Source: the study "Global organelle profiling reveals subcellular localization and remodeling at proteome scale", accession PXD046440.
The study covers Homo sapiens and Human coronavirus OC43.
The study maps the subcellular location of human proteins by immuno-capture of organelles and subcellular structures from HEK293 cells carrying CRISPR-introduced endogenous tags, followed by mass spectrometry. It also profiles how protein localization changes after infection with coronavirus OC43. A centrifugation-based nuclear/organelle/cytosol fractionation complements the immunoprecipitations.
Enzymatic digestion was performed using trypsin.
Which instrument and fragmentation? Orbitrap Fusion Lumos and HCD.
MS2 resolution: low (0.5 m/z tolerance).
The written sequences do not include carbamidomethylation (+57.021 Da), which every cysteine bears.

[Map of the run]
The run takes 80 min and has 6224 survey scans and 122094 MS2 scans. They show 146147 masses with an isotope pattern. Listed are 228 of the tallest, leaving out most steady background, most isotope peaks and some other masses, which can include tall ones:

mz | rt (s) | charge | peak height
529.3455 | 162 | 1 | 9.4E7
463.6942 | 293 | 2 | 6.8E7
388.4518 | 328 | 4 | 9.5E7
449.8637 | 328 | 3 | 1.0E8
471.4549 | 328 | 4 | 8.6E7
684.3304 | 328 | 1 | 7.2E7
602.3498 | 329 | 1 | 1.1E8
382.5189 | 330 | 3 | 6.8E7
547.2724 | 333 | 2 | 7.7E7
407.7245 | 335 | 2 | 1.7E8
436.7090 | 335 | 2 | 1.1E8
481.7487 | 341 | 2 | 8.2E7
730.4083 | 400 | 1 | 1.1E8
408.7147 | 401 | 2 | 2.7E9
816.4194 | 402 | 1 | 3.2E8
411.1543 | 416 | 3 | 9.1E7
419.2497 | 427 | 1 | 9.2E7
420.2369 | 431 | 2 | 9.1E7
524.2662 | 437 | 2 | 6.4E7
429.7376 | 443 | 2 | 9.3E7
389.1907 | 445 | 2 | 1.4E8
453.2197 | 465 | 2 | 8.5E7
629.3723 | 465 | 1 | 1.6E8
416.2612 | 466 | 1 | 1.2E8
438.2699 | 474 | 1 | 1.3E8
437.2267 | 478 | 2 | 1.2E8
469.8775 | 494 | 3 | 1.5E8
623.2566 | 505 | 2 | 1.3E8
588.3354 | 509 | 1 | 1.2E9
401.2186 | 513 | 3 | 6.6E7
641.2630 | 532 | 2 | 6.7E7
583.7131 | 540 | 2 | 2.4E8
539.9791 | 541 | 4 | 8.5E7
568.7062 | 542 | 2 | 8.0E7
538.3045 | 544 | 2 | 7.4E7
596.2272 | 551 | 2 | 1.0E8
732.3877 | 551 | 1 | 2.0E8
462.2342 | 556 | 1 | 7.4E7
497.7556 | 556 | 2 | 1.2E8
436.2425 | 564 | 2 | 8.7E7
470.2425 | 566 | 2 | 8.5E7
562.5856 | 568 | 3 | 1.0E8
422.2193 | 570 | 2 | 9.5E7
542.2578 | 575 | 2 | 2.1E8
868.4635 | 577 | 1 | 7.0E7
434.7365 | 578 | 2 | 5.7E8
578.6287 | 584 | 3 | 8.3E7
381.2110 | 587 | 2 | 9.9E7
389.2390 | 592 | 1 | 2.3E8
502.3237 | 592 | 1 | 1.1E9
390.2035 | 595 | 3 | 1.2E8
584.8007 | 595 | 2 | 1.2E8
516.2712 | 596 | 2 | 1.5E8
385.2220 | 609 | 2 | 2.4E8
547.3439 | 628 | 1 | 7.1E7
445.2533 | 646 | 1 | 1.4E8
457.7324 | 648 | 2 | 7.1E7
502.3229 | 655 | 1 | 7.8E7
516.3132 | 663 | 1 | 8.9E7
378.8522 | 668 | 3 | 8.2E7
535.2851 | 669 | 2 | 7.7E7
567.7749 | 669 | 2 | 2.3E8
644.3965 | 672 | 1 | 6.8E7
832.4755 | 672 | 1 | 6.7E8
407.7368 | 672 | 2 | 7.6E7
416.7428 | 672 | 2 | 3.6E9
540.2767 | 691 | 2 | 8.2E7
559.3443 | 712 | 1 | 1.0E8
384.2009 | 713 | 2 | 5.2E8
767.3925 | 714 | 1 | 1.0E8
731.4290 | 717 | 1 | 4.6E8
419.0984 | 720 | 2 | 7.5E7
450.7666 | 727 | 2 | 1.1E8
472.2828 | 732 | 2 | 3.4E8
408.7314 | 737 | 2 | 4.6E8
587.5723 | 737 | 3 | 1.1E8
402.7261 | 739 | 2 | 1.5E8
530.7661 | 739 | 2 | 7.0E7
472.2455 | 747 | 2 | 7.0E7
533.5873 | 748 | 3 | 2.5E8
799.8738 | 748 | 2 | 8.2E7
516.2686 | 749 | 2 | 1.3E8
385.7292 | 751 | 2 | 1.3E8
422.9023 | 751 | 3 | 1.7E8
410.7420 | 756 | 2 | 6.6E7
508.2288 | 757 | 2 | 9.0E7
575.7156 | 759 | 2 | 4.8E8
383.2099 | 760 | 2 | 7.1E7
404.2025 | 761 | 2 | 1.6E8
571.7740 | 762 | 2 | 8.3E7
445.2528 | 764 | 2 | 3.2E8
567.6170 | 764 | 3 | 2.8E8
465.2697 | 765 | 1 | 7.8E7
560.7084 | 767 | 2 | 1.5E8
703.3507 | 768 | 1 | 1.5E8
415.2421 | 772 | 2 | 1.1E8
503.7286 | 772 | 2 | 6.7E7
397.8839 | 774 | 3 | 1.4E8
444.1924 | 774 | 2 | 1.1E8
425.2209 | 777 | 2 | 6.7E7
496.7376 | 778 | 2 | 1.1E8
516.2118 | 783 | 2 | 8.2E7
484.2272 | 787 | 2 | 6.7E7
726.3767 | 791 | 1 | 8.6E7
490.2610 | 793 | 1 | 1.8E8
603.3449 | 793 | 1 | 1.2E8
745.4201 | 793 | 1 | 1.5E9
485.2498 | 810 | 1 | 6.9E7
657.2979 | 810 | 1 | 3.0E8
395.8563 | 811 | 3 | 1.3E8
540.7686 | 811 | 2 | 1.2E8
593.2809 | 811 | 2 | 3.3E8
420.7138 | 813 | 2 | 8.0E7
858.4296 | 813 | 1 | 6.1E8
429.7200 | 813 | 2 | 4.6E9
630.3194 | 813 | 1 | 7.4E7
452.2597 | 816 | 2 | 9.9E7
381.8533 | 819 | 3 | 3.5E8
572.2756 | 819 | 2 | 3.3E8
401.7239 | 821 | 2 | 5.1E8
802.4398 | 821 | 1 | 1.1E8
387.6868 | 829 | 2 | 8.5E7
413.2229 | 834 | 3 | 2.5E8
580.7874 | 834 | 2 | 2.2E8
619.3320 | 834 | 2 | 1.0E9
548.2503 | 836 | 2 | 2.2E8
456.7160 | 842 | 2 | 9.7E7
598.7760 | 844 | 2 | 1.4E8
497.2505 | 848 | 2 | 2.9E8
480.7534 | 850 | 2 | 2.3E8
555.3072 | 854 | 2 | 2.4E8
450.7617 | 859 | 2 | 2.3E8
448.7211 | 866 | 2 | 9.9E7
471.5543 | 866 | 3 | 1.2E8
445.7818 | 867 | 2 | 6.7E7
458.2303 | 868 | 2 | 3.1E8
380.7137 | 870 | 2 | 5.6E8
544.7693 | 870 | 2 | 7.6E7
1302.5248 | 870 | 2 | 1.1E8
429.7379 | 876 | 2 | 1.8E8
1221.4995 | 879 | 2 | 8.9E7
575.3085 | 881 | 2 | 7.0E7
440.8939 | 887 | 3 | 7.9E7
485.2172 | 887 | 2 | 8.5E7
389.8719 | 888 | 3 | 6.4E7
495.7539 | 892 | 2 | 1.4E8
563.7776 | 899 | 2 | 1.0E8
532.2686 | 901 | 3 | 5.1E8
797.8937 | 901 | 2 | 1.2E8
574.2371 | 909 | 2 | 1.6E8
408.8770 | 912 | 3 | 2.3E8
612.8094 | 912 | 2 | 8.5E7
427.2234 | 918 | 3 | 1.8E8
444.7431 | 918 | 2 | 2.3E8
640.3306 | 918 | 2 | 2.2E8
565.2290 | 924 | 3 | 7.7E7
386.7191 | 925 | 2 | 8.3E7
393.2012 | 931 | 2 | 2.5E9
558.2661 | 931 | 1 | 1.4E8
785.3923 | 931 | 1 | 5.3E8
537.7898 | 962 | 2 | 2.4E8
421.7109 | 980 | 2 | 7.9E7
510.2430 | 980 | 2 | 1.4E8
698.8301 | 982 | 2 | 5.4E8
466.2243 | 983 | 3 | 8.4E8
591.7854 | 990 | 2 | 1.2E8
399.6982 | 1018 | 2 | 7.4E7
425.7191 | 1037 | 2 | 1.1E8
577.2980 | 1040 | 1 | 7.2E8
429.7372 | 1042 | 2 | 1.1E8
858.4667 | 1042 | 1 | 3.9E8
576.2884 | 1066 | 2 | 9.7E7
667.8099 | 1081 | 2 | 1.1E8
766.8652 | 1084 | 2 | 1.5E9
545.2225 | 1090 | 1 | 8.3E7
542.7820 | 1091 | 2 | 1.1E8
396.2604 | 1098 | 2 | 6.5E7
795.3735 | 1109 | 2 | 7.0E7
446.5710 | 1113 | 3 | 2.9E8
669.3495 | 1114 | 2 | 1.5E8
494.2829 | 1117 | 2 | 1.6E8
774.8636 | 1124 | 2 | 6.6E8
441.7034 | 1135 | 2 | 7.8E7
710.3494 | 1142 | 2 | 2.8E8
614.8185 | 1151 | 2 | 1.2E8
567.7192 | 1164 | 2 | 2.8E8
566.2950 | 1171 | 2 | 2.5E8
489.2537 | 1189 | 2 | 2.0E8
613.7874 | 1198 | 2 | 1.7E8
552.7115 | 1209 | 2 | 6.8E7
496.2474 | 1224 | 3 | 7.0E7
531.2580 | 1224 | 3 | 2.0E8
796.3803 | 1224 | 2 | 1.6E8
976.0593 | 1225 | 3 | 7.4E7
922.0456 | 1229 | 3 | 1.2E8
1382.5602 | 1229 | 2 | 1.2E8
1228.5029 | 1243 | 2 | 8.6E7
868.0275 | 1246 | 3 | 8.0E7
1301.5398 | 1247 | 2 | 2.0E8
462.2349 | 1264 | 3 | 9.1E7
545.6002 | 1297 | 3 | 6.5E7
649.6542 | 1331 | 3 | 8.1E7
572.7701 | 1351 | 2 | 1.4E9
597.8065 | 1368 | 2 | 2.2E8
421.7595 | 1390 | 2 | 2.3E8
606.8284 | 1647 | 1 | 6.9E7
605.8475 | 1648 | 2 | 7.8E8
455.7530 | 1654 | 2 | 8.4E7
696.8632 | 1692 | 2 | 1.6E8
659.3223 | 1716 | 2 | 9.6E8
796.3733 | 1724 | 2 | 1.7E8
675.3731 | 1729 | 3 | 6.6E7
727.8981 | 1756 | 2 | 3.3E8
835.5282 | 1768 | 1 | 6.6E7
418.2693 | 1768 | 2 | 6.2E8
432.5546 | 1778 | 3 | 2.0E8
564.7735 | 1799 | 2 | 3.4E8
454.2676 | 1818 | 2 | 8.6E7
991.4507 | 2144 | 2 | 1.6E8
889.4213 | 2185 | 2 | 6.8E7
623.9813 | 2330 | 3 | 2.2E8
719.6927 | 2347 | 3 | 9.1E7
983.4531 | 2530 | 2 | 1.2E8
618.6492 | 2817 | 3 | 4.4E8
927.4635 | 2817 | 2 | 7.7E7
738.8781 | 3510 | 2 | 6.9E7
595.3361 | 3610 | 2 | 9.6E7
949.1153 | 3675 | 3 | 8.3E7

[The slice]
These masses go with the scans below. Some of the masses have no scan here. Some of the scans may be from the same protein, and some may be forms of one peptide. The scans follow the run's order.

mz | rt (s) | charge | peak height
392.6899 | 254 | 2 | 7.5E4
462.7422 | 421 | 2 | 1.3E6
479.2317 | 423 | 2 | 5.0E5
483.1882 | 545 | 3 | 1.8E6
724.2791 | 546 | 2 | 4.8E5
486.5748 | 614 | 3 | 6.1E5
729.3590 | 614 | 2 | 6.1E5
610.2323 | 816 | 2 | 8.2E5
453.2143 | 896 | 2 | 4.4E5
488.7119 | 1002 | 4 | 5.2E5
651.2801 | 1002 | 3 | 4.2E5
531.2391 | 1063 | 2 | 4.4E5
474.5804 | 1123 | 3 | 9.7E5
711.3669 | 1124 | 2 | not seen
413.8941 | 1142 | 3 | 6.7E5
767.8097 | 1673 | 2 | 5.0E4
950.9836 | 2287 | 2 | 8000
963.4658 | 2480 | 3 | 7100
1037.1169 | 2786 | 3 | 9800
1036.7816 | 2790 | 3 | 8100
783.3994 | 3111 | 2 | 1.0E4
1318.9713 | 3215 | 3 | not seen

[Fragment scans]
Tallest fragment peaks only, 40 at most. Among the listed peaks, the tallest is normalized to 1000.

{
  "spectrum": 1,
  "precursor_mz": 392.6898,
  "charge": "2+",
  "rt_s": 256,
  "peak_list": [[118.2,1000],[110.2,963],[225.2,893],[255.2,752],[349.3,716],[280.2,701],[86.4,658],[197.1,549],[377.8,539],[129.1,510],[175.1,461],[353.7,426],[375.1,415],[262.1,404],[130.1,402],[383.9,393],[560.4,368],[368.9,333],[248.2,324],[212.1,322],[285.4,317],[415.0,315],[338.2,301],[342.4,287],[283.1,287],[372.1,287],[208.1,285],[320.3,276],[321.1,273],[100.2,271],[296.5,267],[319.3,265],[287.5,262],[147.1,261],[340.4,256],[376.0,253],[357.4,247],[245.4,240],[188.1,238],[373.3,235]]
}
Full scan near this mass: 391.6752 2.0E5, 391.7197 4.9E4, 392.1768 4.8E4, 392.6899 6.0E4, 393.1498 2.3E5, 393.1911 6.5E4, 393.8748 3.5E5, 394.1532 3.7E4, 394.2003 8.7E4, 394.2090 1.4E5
What each peak is: 118.2 (y1 +V), 255.2 (y2 +H), 342.4 (y3 +S), 245.4 (y4²⁺ +F), 560.4 (y5 +A), 349.3 (y6²⁺ +H), 225.2 (b2 +SH), 100.2 (y1-H2O), 340.4 (y6-H2O²⁺), 197.1 (a2), 383.9 (precursor-H2O²⁺), 110.2 (imm H)
Suggested sequence: SHAFSHV 0.98
Protein: PDZ and LIM domain protein 7 (PDLIM7, Q9NR12)

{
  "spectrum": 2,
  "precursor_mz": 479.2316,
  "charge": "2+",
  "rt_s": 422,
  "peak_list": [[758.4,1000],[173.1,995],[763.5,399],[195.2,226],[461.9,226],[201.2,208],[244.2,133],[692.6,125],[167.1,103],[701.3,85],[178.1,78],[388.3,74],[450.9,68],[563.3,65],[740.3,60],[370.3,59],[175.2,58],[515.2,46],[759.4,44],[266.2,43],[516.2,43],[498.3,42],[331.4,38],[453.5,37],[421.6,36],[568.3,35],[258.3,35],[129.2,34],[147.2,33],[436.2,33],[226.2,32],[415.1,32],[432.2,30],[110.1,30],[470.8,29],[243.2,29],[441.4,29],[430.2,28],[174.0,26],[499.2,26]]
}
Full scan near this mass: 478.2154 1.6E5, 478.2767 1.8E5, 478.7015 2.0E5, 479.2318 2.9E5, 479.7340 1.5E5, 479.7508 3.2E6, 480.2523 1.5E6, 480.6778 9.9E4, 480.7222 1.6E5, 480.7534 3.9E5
What each peak is: 175.2 (y1 +R), 432.2 (y4 +AVS), 563.3 (y5 +M), 692.6 (y6 +E), 763.5 (y7 +A), 450.9 (y8²⁺ +H), 195.2 (b2 +GH), 266.2 (b3 +A), 244.2 (y2-H2O), 167.1 (a2), 498.3 (a5), 110.1 (imm H)
Suggested sequence: GHAEMAVSR 0.99
Protein: Uncharacterized protein KIAA0930 (KIAA0930, Q6ICG6)

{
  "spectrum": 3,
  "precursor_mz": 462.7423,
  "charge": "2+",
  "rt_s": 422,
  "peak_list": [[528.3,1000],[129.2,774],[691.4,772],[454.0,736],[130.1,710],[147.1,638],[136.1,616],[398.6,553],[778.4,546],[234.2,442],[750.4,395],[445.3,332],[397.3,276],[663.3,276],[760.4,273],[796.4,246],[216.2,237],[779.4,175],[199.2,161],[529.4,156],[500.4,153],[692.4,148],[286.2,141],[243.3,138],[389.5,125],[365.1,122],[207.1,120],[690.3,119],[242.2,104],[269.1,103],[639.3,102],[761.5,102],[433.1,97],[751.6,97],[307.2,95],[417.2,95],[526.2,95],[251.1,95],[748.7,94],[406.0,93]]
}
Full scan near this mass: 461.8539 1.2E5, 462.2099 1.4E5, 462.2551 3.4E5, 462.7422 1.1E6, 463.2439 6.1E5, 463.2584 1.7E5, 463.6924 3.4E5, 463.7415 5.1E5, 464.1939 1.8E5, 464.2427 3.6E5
What each peak is: 147.1 (y1 +K), 234.2 (y2 +S), 397.3 (y3 +Y), 526.2 (y4 +E), 639.3 (y5 +I), 398.6 (y6²⁺ +R), 286.2 (b2 +ER), 528.3 (b4 +IE), 691.4 (b5 +Y), 778.4 (b6 +S), 129.2 (y1-H2O), 216.2 (y2-H2O), 269.1 (b2-NH3), 760.4 (b6-H2O), 454.0 (precursor-H2O²⁺), 136.1 (imm Y), 529.4 (b4 iso1), 692.4 (b5 iso1), 761.5 (b6-H2O iso1), 779.4 (b6 iso1)
Suggested sequence: ERIEYSK 0.99
Protein: Golgi pH regulator A (GPR89A, B7ZAQ6)

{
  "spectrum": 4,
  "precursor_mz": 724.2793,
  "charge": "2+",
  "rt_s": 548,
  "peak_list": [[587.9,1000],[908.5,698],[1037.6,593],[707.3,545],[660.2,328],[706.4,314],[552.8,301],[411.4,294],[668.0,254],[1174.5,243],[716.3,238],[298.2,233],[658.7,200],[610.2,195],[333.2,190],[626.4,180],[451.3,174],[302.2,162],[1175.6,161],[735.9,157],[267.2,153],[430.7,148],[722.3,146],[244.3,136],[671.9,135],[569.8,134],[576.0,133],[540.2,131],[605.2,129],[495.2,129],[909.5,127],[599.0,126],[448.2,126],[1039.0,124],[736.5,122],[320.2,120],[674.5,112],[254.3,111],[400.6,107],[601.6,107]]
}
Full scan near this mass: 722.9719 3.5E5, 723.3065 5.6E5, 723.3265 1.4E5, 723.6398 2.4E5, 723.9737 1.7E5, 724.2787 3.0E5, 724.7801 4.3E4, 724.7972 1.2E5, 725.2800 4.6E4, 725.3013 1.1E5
What each peak is: 736.5 (y6), 908.5 (y8 +GD), 1037.6 (y9 +E), 1174.5 (y10 +H), 587.9 (y10²⁺), 668.0 (y11²⁺ +C), 411.4 (b3 +LCH), 540.2 (b4 +E), 244.3 (y2-H2O), 909.5 (y8 iso1), 1175.6 (y10 iso1)
Suggested sequence: LCHEGDCGPCSR 0.99
Protein: Transcriptional repressor NF-X1 (NFX1, Q12986)

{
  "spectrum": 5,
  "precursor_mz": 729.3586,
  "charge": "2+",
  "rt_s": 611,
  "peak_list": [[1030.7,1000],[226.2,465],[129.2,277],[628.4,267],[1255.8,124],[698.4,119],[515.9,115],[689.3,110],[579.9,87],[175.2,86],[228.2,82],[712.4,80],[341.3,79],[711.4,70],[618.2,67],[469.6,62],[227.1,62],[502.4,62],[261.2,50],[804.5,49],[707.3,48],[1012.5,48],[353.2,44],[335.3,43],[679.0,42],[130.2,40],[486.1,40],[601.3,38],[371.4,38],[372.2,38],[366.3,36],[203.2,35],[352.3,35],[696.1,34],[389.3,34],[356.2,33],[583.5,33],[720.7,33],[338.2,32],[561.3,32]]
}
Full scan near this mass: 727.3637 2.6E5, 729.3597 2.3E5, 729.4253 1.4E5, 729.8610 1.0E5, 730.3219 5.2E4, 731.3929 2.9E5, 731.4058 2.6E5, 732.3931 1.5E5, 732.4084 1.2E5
What each peak is: 335.3 (y3 +STK), 561.3 (y5 +PE), 618.2 (y6 +G), 689.3 (y7 +A), 804.5 (y8 +D), 1030.7 (y10 +PE), 515.9 (y10²⁺), 579.9 (y11²⁺ +K), 1255.8 (y12 +P), 628.4 (y12²⁺), 679.0 (y13²⁺ +T), 203.2 (b2 +TT), 129.2 (y1-H2O), 601.3 (y6-NH3), 1012.5 (y10-H2O), 175.2 (a2), 720.7 (precursor-H2O²⁺)
Suggested sequence: TTPKPEDAGPESTK 0.99
Protein: Transcriptional repressor NF-X1 (NFX1, Q12986)

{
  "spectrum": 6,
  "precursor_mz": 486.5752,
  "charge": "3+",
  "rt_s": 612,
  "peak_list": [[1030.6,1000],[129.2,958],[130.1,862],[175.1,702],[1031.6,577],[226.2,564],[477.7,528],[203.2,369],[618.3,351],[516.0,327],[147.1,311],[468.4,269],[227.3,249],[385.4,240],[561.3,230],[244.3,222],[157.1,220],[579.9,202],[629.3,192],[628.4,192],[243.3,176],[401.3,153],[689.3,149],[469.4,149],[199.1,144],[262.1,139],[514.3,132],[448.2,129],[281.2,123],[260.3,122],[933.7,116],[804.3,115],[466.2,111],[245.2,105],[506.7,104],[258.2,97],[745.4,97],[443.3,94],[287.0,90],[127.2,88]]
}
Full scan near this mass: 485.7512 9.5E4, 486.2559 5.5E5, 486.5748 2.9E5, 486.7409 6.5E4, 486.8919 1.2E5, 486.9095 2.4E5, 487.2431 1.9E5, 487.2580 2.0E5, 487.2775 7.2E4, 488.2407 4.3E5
Same neutral mass as scan 5, in a different charge state and at about the same time. The peaks in common include scan 5's y5, y6, y7, y8, y10, y10²⁺, y11²⁺ and y12²⁺.
What each peak is: 147.1 (y1 +K), 561.3 (y5), 281.2 (y5²⁺), 618.3 (y6 +G), 689.3 (y7 +A), 804.3 (y8 +D), 1030.6 (y10 +PE), 516.0 (y10²⁺), 579.9 (y11²⁺ +K), 628.4 (y12²⁺ +P), 203.2 (b2 +TT), 385.4 (b7²⁺), 129.2 (y1-H2O), 506.7 (y10-H2O²⁺), 175.1 (a2), 1031.6 (y10 iso1)
Suggested sequence: TTPKPEDAGPESTK 0.99
Protein: Transcriptional repressor NF-X1 (NFX1, Q12986)

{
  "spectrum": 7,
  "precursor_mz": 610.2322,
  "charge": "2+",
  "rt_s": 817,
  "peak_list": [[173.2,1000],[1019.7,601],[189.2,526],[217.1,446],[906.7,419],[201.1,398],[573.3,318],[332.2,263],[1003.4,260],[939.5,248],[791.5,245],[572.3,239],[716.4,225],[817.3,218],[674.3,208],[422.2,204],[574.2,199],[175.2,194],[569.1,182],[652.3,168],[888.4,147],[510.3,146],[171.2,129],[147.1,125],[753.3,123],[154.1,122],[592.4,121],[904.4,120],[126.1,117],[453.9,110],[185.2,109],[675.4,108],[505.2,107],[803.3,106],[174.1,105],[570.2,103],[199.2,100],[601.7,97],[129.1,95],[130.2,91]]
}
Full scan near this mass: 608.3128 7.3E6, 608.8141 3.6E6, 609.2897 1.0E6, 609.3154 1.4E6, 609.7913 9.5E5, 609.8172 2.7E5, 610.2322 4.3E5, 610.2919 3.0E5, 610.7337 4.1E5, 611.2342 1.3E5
What each peak is: 147.1 (y1 +K), 422.2 (y3 +CD), 569.1 (y4 +M(ox)), 716.4 (y5 +F), 817.3 (y6 +T), 888.4 (y7 +A), 1003.4 (y8 +D), 217.1 (b2 +SE), 332.2 (b3 +D), 129.1 (y1-H2O), 199.2 (b2-H2O), 189.2 (a2)
Suggested sequence: SEDATFM(ox)CDK 0.99
Protein: Transcriptional repressor NF-X1 (NFX1, Q12986)

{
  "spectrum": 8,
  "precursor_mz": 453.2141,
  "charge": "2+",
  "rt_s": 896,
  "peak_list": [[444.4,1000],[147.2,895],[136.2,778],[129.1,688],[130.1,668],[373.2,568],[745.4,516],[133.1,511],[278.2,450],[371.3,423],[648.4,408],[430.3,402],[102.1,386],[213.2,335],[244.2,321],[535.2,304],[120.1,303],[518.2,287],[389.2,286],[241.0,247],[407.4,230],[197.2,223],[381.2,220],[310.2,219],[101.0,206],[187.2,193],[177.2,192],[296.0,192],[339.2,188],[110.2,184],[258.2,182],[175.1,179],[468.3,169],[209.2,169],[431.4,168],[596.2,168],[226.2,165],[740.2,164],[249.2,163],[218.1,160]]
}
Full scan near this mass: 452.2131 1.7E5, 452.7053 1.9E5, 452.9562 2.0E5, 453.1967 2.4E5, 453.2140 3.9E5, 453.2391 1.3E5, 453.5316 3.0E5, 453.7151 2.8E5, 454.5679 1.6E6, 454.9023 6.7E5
What each peak is: 147.2 (y1 +K), 278.2 (y2 +M), 535.2 (y4 +QE), 648.4 (y5 +L), 745.4 (y6 +P), 373.2 (y6²⁺), 258.2 (b2 +CP), 371.3 (b3 +L), 129.1 (y1-H2O), 389.2 (y3-H2O), 518.2 (y4-NH3), 133.1 (a1), 444.4 (precursor-H2O²⁺)
Suggested sequence: CPLQEMK 0.99
Protein: ATP-dependent RNA helicase DDX55 (DDX55, Q8NHQ9)

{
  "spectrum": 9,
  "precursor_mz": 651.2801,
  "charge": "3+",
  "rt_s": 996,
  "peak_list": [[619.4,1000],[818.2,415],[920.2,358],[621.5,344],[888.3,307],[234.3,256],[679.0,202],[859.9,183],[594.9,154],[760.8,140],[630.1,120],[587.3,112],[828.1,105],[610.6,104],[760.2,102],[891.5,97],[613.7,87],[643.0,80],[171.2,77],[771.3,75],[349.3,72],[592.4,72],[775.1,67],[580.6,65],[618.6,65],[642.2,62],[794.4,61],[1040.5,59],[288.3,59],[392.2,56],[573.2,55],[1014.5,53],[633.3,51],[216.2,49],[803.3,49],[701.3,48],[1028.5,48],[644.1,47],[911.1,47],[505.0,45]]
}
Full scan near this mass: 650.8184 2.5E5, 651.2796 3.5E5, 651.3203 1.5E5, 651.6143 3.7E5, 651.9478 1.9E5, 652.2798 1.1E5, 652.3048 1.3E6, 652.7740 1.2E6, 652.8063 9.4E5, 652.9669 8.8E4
What each peak is: 234.3 (y2 +SK), 349.3 (y3 +D), 794.4 (y7), 1028.5 (y9 +PH), 621.5 (y11²⁺ +GR), 679.0 (y12²⁺ +D), 760.2 (y13²⁺ +Y), 818.2 (y14²⁺ +D), 891.5 (y15²⁺ +M(ox)), 594.9 (y15³⁺), 920.2 (y16²⁺ +G), 613.7 (y16³⁺), 171.2 (b2 +LG), 859.9 (b15²⁺), 216.2 (y2-H2O), 911.1 (y16-H2O²⁺)
Suggested sequence: LGM(ox)DYDGRPHCGLDDSK 0.99
Protein: 3'-5' exoribonuclease 1 (ERI1, Q8IV48)

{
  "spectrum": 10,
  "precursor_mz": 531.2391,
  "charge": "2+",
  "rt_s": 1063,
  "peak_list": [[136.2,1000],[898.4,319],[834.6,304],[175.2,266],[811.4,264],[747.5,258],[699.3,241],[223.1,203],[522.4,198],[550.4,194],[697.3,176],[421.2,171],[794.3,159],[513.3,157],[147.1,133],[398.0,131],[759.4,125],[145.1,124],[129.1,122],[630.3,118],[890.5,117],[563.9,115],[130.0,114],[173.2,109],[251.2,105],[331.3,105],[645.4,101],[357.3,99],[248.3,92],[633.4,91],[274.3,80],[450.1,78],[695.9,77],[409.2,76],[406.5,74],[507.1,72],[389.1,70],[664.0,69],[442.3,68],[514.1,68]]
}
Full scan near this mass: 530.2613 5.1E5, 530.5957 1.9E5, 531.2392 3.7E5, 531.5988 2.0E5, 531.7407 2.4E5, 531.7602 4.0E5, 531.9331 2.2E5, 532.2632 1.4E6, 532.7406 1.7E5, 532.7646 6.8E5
What each peak is: 175.2 (y1 +R), 274.3 (y2 +V), 421.2 (y3 +F), 550.4 (y4 +E), 697.3 (y5 +M(ox)), 811.4 (y6 +N), 406.5 (y6²⁺), 898.4 (y7 +S), 450.1 (y7²⁺), 251.2 (b2 +YS), 223.1 (a2), 522.4 (precursor-H2O²⁺)
Suggested sequence: YSNM(ox)EFVR 0.99
Protein: Uncharacterized protein KIAA0930 (KIAA0930, Q6ICG6)

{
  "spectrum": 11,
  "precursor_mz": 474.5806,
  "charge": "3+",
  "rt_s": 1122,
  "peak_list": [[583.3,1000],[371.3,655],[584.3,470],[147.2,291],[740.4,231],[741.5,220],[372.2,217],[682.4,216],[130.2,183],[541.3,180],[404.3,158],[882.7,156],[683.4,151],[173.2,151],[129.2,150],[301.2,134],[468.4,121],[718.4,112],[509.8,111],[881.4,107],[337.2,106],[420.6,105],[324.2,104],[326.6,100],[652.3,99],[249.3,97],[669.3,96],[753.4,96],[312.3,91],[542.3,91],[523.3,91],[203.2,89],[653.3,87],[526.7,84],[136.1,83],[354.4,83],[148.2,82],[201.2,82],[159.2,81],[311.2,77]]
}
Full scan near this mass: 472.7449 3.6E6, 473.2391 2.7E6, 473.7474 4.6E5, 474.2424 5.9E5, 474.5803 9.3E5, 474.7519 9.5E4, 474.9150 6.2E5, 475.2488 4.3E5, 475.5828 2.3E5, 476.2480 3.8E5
What each peak is: 147.2 (y1 +K), 404.3 (y3 +WA), 541.3 (y4 +H), 669.3 (y5 +Q), 740.4 (y6 +A), 371.3 (b3 +RVD), 468.4 (b4 +P), 583.3 (b5 +D), 682.4 (b6 +V), 753.4 (b7 +A), 881.4 (b8 +Q), 509.8 (b9²⁺ +H), 523.3 (y4-H2O), 652.3 (y5-NH3), 159.2 (imm W), 372.2 (b3 iso1), 584.3 (b5 iso1)
Suggested sequence: RVDPDVAQHWAK 0.99
Protein: NF-kappa-B inhibitor-interacting Ras-like protein 2 (NKIRAS2, Q9NYR9)

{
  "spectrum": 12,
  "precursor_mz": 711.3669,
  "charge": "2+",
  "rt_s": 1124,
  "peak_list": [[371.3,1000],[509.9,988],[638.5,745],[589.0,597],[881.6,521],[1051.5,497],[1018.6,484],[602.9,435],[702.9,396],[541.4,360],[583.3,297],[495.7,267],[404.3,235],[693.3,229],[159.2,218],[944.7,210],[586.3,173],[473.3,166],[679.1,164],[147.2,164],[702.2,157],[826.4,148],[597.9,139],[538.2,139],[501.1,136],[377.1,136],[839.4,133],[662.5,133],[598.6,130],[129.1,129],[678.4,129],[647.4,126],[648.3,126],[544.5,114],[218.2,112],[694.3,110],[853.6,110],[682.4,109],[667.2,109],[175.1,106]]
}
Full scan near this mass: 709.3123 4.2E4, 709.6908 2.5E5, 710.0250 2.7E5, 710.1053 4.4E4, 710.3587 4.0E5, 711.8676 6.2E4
Same neutral mass as scan 11, at another charge and at about the same time. The peaks in common include scan 11's b3, b5, b6, b8, b9²⁺, y1, y3 and y4.
What each peak is: 147.2 (y1 +K), 218.2 (y2 +A), 404.3 (y3 +W), 541.4 (y4 +H), 839.4 (y7 +VAQ), 1051.5 (y9 +PD), 371.3 (b3 +RVD), 583.3 (b5 +PD), 682.4 (b6 +V), 881.6 (b8 +AQ), 1018.6 (b9 +H), 509.9 (b9²⁺), 602.9 (b10²⁺ +W), 638.5 (b11²⁺ +A), 129.1 (a1 or y1-H2O), 159.2 (imm W)
Suggested sequence: RVDPDVAQHWAK 0.99
Protein: NF-kappa-B inhibitor-interacting Ras-like protein 2 (NKIRAS2, Q9NYR9)

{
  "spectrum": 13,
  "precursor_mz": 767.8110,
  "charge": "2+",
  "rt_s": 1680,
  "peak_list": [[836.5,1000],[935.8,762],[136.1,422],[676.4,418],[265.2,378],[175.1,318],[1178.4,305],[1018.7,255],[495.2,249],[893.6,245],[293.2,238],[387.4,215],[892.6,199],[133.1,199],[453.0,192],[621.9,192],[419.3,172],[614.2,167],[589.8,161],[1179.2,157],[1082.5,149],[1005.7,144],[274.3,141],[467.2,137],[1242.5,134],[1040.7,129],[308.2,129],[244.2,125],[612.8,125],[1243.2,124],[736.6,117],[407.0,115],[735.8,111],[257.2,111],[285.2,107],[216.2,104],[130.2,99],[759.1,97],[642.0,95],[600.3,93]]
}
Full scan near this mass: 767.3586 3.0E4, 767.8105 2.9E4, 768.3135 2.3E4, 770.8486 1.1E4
What each peak is: 175.1 (y1 +R), 274.3 (y2 +V), 387.4 (y3 +L), 676.4 (y5 +CE), 836.5 (y6 +C), 935.8 (y7 +V), 1082.5 (y8 +M(ox)), 1242.5 (y9 +C), 621.9 (y9²⁺), 293.2 (b2 +YE), 453.0 (b3 +C), 600.3 (b4 +M(ox)), 257.2 (y2-NH3), 265.2 (a2), 759.1 (precursor-H2O²⁺)
Suggested sequence: YECM(ox)VCCELVR 0.99
Protein: Transcriptional repressor NF-X1 (NFX1, Q12986)

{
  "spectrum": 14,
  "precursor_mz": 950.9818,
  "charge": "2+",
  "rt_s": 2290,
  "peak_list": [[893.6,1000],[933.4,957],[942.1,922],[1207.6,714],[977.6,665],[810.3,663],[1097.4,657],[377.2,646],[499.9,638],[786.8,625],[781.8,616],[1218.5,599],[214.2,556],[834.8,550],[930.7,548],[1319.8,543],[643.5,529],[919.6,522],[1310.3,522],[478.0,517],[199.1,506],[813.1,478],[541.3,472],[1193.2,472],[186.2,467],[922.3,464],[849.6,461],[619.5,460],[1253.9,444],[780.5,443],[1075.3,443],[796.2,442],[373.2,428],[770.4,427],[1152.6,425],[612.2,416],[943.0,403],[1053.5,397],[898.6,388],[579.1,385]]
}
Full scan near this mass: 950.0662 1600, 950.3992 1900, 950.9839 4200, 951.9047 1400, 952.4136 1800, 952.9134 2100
What each peak is: 377.2 (y3 +TEK), 478.0 (y4 +T), 1218.5 (y11), 1319.8 (y12 +T), 893.6 (y16²⁺), 214.2 (b2 +NV), 186.2 (a2)
Suggested sequence: NVETHTGSLIEQLTTEK isolated at M+1 0.85
Protein: Transcriptional repressor NF-X1 (NFX1, Q12986)

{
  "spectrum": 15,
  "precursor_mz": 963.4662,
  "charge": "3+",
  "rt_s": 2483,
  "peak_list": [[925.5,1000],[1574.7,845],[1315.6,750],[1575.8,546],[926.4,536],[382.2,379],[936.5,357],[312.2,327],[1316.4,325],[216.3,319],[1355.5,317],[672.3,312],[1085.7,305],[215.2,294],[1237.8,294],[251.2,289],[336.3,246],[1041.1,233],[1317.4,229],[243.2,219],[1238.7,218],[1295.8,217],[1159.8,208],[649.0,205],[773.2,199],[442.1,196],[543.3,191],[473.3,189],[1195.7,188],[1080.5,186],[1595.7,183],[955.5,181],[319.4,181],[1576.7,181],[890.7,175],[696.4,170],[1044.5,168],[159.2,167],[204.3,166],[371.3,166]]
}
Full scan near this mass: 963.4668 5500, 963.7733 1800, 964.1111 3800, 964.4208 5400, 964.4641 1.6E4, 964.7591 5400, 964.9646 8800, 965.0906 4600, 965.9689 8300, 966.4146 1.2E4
What each peak is: none
Suggested sequence: no peptide assigned

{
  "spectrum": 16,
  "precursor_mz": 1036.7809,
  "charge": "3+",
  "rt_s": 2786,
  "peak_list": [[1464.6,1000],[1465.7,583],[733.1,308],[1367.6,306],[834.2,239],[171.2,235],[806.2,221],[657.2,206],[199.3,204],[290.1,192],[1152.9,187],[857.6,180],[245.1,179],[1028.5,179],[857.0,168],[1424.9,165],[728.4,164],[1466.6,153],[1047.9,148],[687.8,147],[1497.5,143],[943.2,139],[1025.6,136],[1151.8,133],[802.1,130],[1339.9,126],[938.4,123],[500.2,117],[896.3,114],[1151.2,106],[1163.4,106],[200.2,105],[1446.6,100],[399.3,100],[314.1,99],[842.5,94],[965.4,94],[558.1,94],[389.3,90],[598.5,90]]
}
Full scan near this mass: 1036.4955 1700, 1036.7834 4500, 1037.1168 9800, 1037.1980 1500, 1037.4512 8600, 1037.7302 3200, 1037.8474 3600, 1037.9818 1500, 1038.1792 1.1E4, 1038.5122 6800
What each peak is: 290.1 (y2 +DR), 834.2 (y7), 965.4 (y8 +M), 1367.6 (y12), 1464.6 (y13 +P), 733.1 (y13²⁺), 806.2 (y14²⁺ +F), 199.3 (b2 +VV), 1025.6 (b10), 1497.5 (b14), 171.2 (a2), 1446.6 (y13-H2O or y26-H2O²⁺), 1465.7 (y13 iso1)
Suggested sequence: VVVPATEEEAEVDEFPTDGEMSAQEEDR 0.90
Protein: Pescadillo homolog (PES1, O00541)

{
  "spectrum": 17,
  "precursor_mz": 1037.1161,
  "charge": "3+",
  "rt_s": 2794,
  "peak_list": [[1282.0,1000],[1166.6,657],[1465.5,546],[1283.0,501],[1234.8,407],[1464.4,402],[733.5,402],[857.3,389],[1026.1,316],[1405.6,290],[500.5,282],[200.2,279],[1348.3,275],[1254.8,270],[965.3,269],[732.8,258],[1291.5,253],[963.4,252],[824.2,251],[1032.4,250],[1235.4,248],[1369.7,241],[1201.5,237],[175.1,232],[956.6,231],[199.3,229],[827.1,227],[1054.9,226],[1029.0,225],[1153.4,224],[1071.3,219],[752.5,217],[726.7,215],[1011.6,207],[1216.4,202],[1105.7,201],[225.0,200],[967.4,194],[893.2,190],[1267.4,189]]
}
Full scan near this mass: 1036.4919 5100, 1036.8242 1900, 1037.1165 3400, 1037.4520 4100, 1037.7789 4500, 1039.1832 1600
What each peak is: 175.1 (y1 +R), 965.3 (y8), 1464.4 (y13), 732.8 (y13²⁺), 199.3 (b2 +VV)
Suggested sequence: VVVPATEEEAEVDEFPTDGEMSAQEEDR isolated at M+1 0.30
Protein: Pescadillo homolog (PES1, O00541), if the peptide is right

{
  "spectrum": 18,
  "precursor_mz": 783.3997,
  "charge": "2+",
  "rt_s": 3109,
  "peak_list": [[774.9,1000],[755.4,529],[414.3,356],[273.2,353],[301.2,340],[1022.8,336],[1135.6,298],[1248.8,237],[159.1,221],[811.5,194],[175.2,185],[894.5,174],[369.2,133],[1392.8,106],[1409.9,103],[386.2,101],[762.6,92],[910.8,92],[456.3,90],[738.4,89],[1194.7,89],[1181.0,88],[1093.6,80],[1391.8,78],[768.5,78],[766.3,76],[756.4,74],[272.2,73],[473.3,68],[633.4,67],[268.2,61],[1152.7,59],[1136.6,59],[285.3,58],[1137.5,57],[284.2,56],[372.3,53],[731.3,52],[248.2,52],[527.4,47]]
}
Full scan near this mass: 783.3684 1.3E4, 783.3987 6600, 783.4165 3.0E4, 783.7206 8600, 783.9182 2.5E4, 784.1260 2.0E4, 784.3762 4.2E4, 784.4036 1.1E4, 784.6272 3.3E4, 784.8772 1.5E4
What each peak is: 248.2 (y2 +TK), 910.8 (y8), 1194.7 (y11 +GNL), 372.3 (b3 +NAW), 1391.8 (a13), 159.1 (imm W)
Suggested sequence: NAWGNLSYADLITK 0.85
Protein: Forkhead box protein O1 (FOXO1, Q12778) (or a close relative)

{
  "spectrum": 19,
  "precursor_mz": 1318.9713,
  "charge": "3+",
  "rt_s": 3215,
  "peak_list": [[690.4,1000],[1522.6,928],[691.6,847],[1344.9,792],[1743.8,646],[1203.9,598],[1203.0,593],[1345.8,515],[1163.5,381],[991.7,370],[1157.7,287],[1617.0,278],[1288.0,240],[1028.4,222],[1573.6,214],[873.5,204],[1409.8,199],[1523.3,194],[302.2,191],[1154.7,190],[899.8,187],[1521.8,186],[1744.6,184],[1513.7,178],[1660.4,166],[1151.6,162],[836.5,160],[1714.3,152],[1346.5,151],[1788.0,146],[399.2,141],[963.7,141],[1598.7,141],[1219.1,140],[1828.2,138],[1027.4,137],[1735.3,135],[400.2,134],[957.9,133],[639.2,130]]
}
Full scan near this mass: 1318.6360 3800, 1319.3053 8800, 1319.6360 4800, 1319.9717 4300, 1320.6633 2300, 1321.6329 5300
What each peak is: none
Suggested sequence: no reliable match

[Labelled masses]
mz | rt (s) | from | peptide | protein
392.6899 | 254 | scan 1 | SHAFSHV | PDLIM7
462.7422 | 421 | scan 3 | ERIEYSK | GPR89A
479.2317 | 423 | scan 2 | GHAEMAVSR | KIAA0930
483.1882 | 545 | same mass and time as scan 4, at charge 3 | LCHEGDCGPCSR | NFX1
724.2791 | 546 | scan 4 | LCHEGDCGPCSR | NFX1
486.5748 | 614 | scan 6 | TTPKPEDAGPESTK | NFX1
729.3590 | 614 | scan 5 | TTPKPEDAGPESTK | NFX1
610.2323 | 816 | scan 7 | SEDATFM(ox)CDK | NFX1
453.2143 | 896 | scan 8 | CPLQEMK | DDX55
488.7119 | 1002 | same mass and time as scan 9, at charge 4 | LGM(ox)DYDGRPHCGLDDSK | ERI1
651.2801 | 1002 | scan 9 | LGM(ox)DYDGRPHCGLDDSK | ERI1
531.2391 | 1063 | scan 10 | YSNM(ox)EFVR | KIAA0930
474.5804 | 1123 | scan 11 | RVDPDVAQHWAK | NKIRAS2
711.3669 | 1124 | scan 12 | RVDPDVAQHWAK | NKIRAS2
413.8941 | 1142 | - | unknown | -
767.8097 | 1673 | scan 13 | YECM(ox)VCCELVR | NFX1
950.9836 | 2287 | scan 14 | NVETHTGSLIEQLTTEK isolated at M+1 | NFX1
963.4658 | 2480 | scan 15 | unknown | -
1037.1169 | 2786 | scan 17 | VVVPATEEEAEVDEFPTDGEMSAQEEDR isolated at M+1 (only a guess) | PES1, if the peptide is right
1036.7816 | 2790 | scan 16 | VVVPATEEEAEVDEFPTDGEMSAQEEDR | PES1
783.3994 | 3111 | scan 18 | NAWGNLSYADLITK | FOXO1 (or a close relative)
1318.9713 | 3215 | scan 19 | unknown | -

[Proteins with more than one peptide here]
- Scans 2 and 10: 2 peptides of Uncharacterized protein KIAA0930 (KIAA0930, Q6ICG6). These scans cover residues 237-244 and 252-260 of its 404 residues.
- Scans 4, 5, 6, 7, 13 and 14: 5 peptides of Transcriptional repressor NF-X1 (NFX1, Q12986). These scans cover residues 196-209, 339-366, 644-655 and 677-686 of its 1120 residues.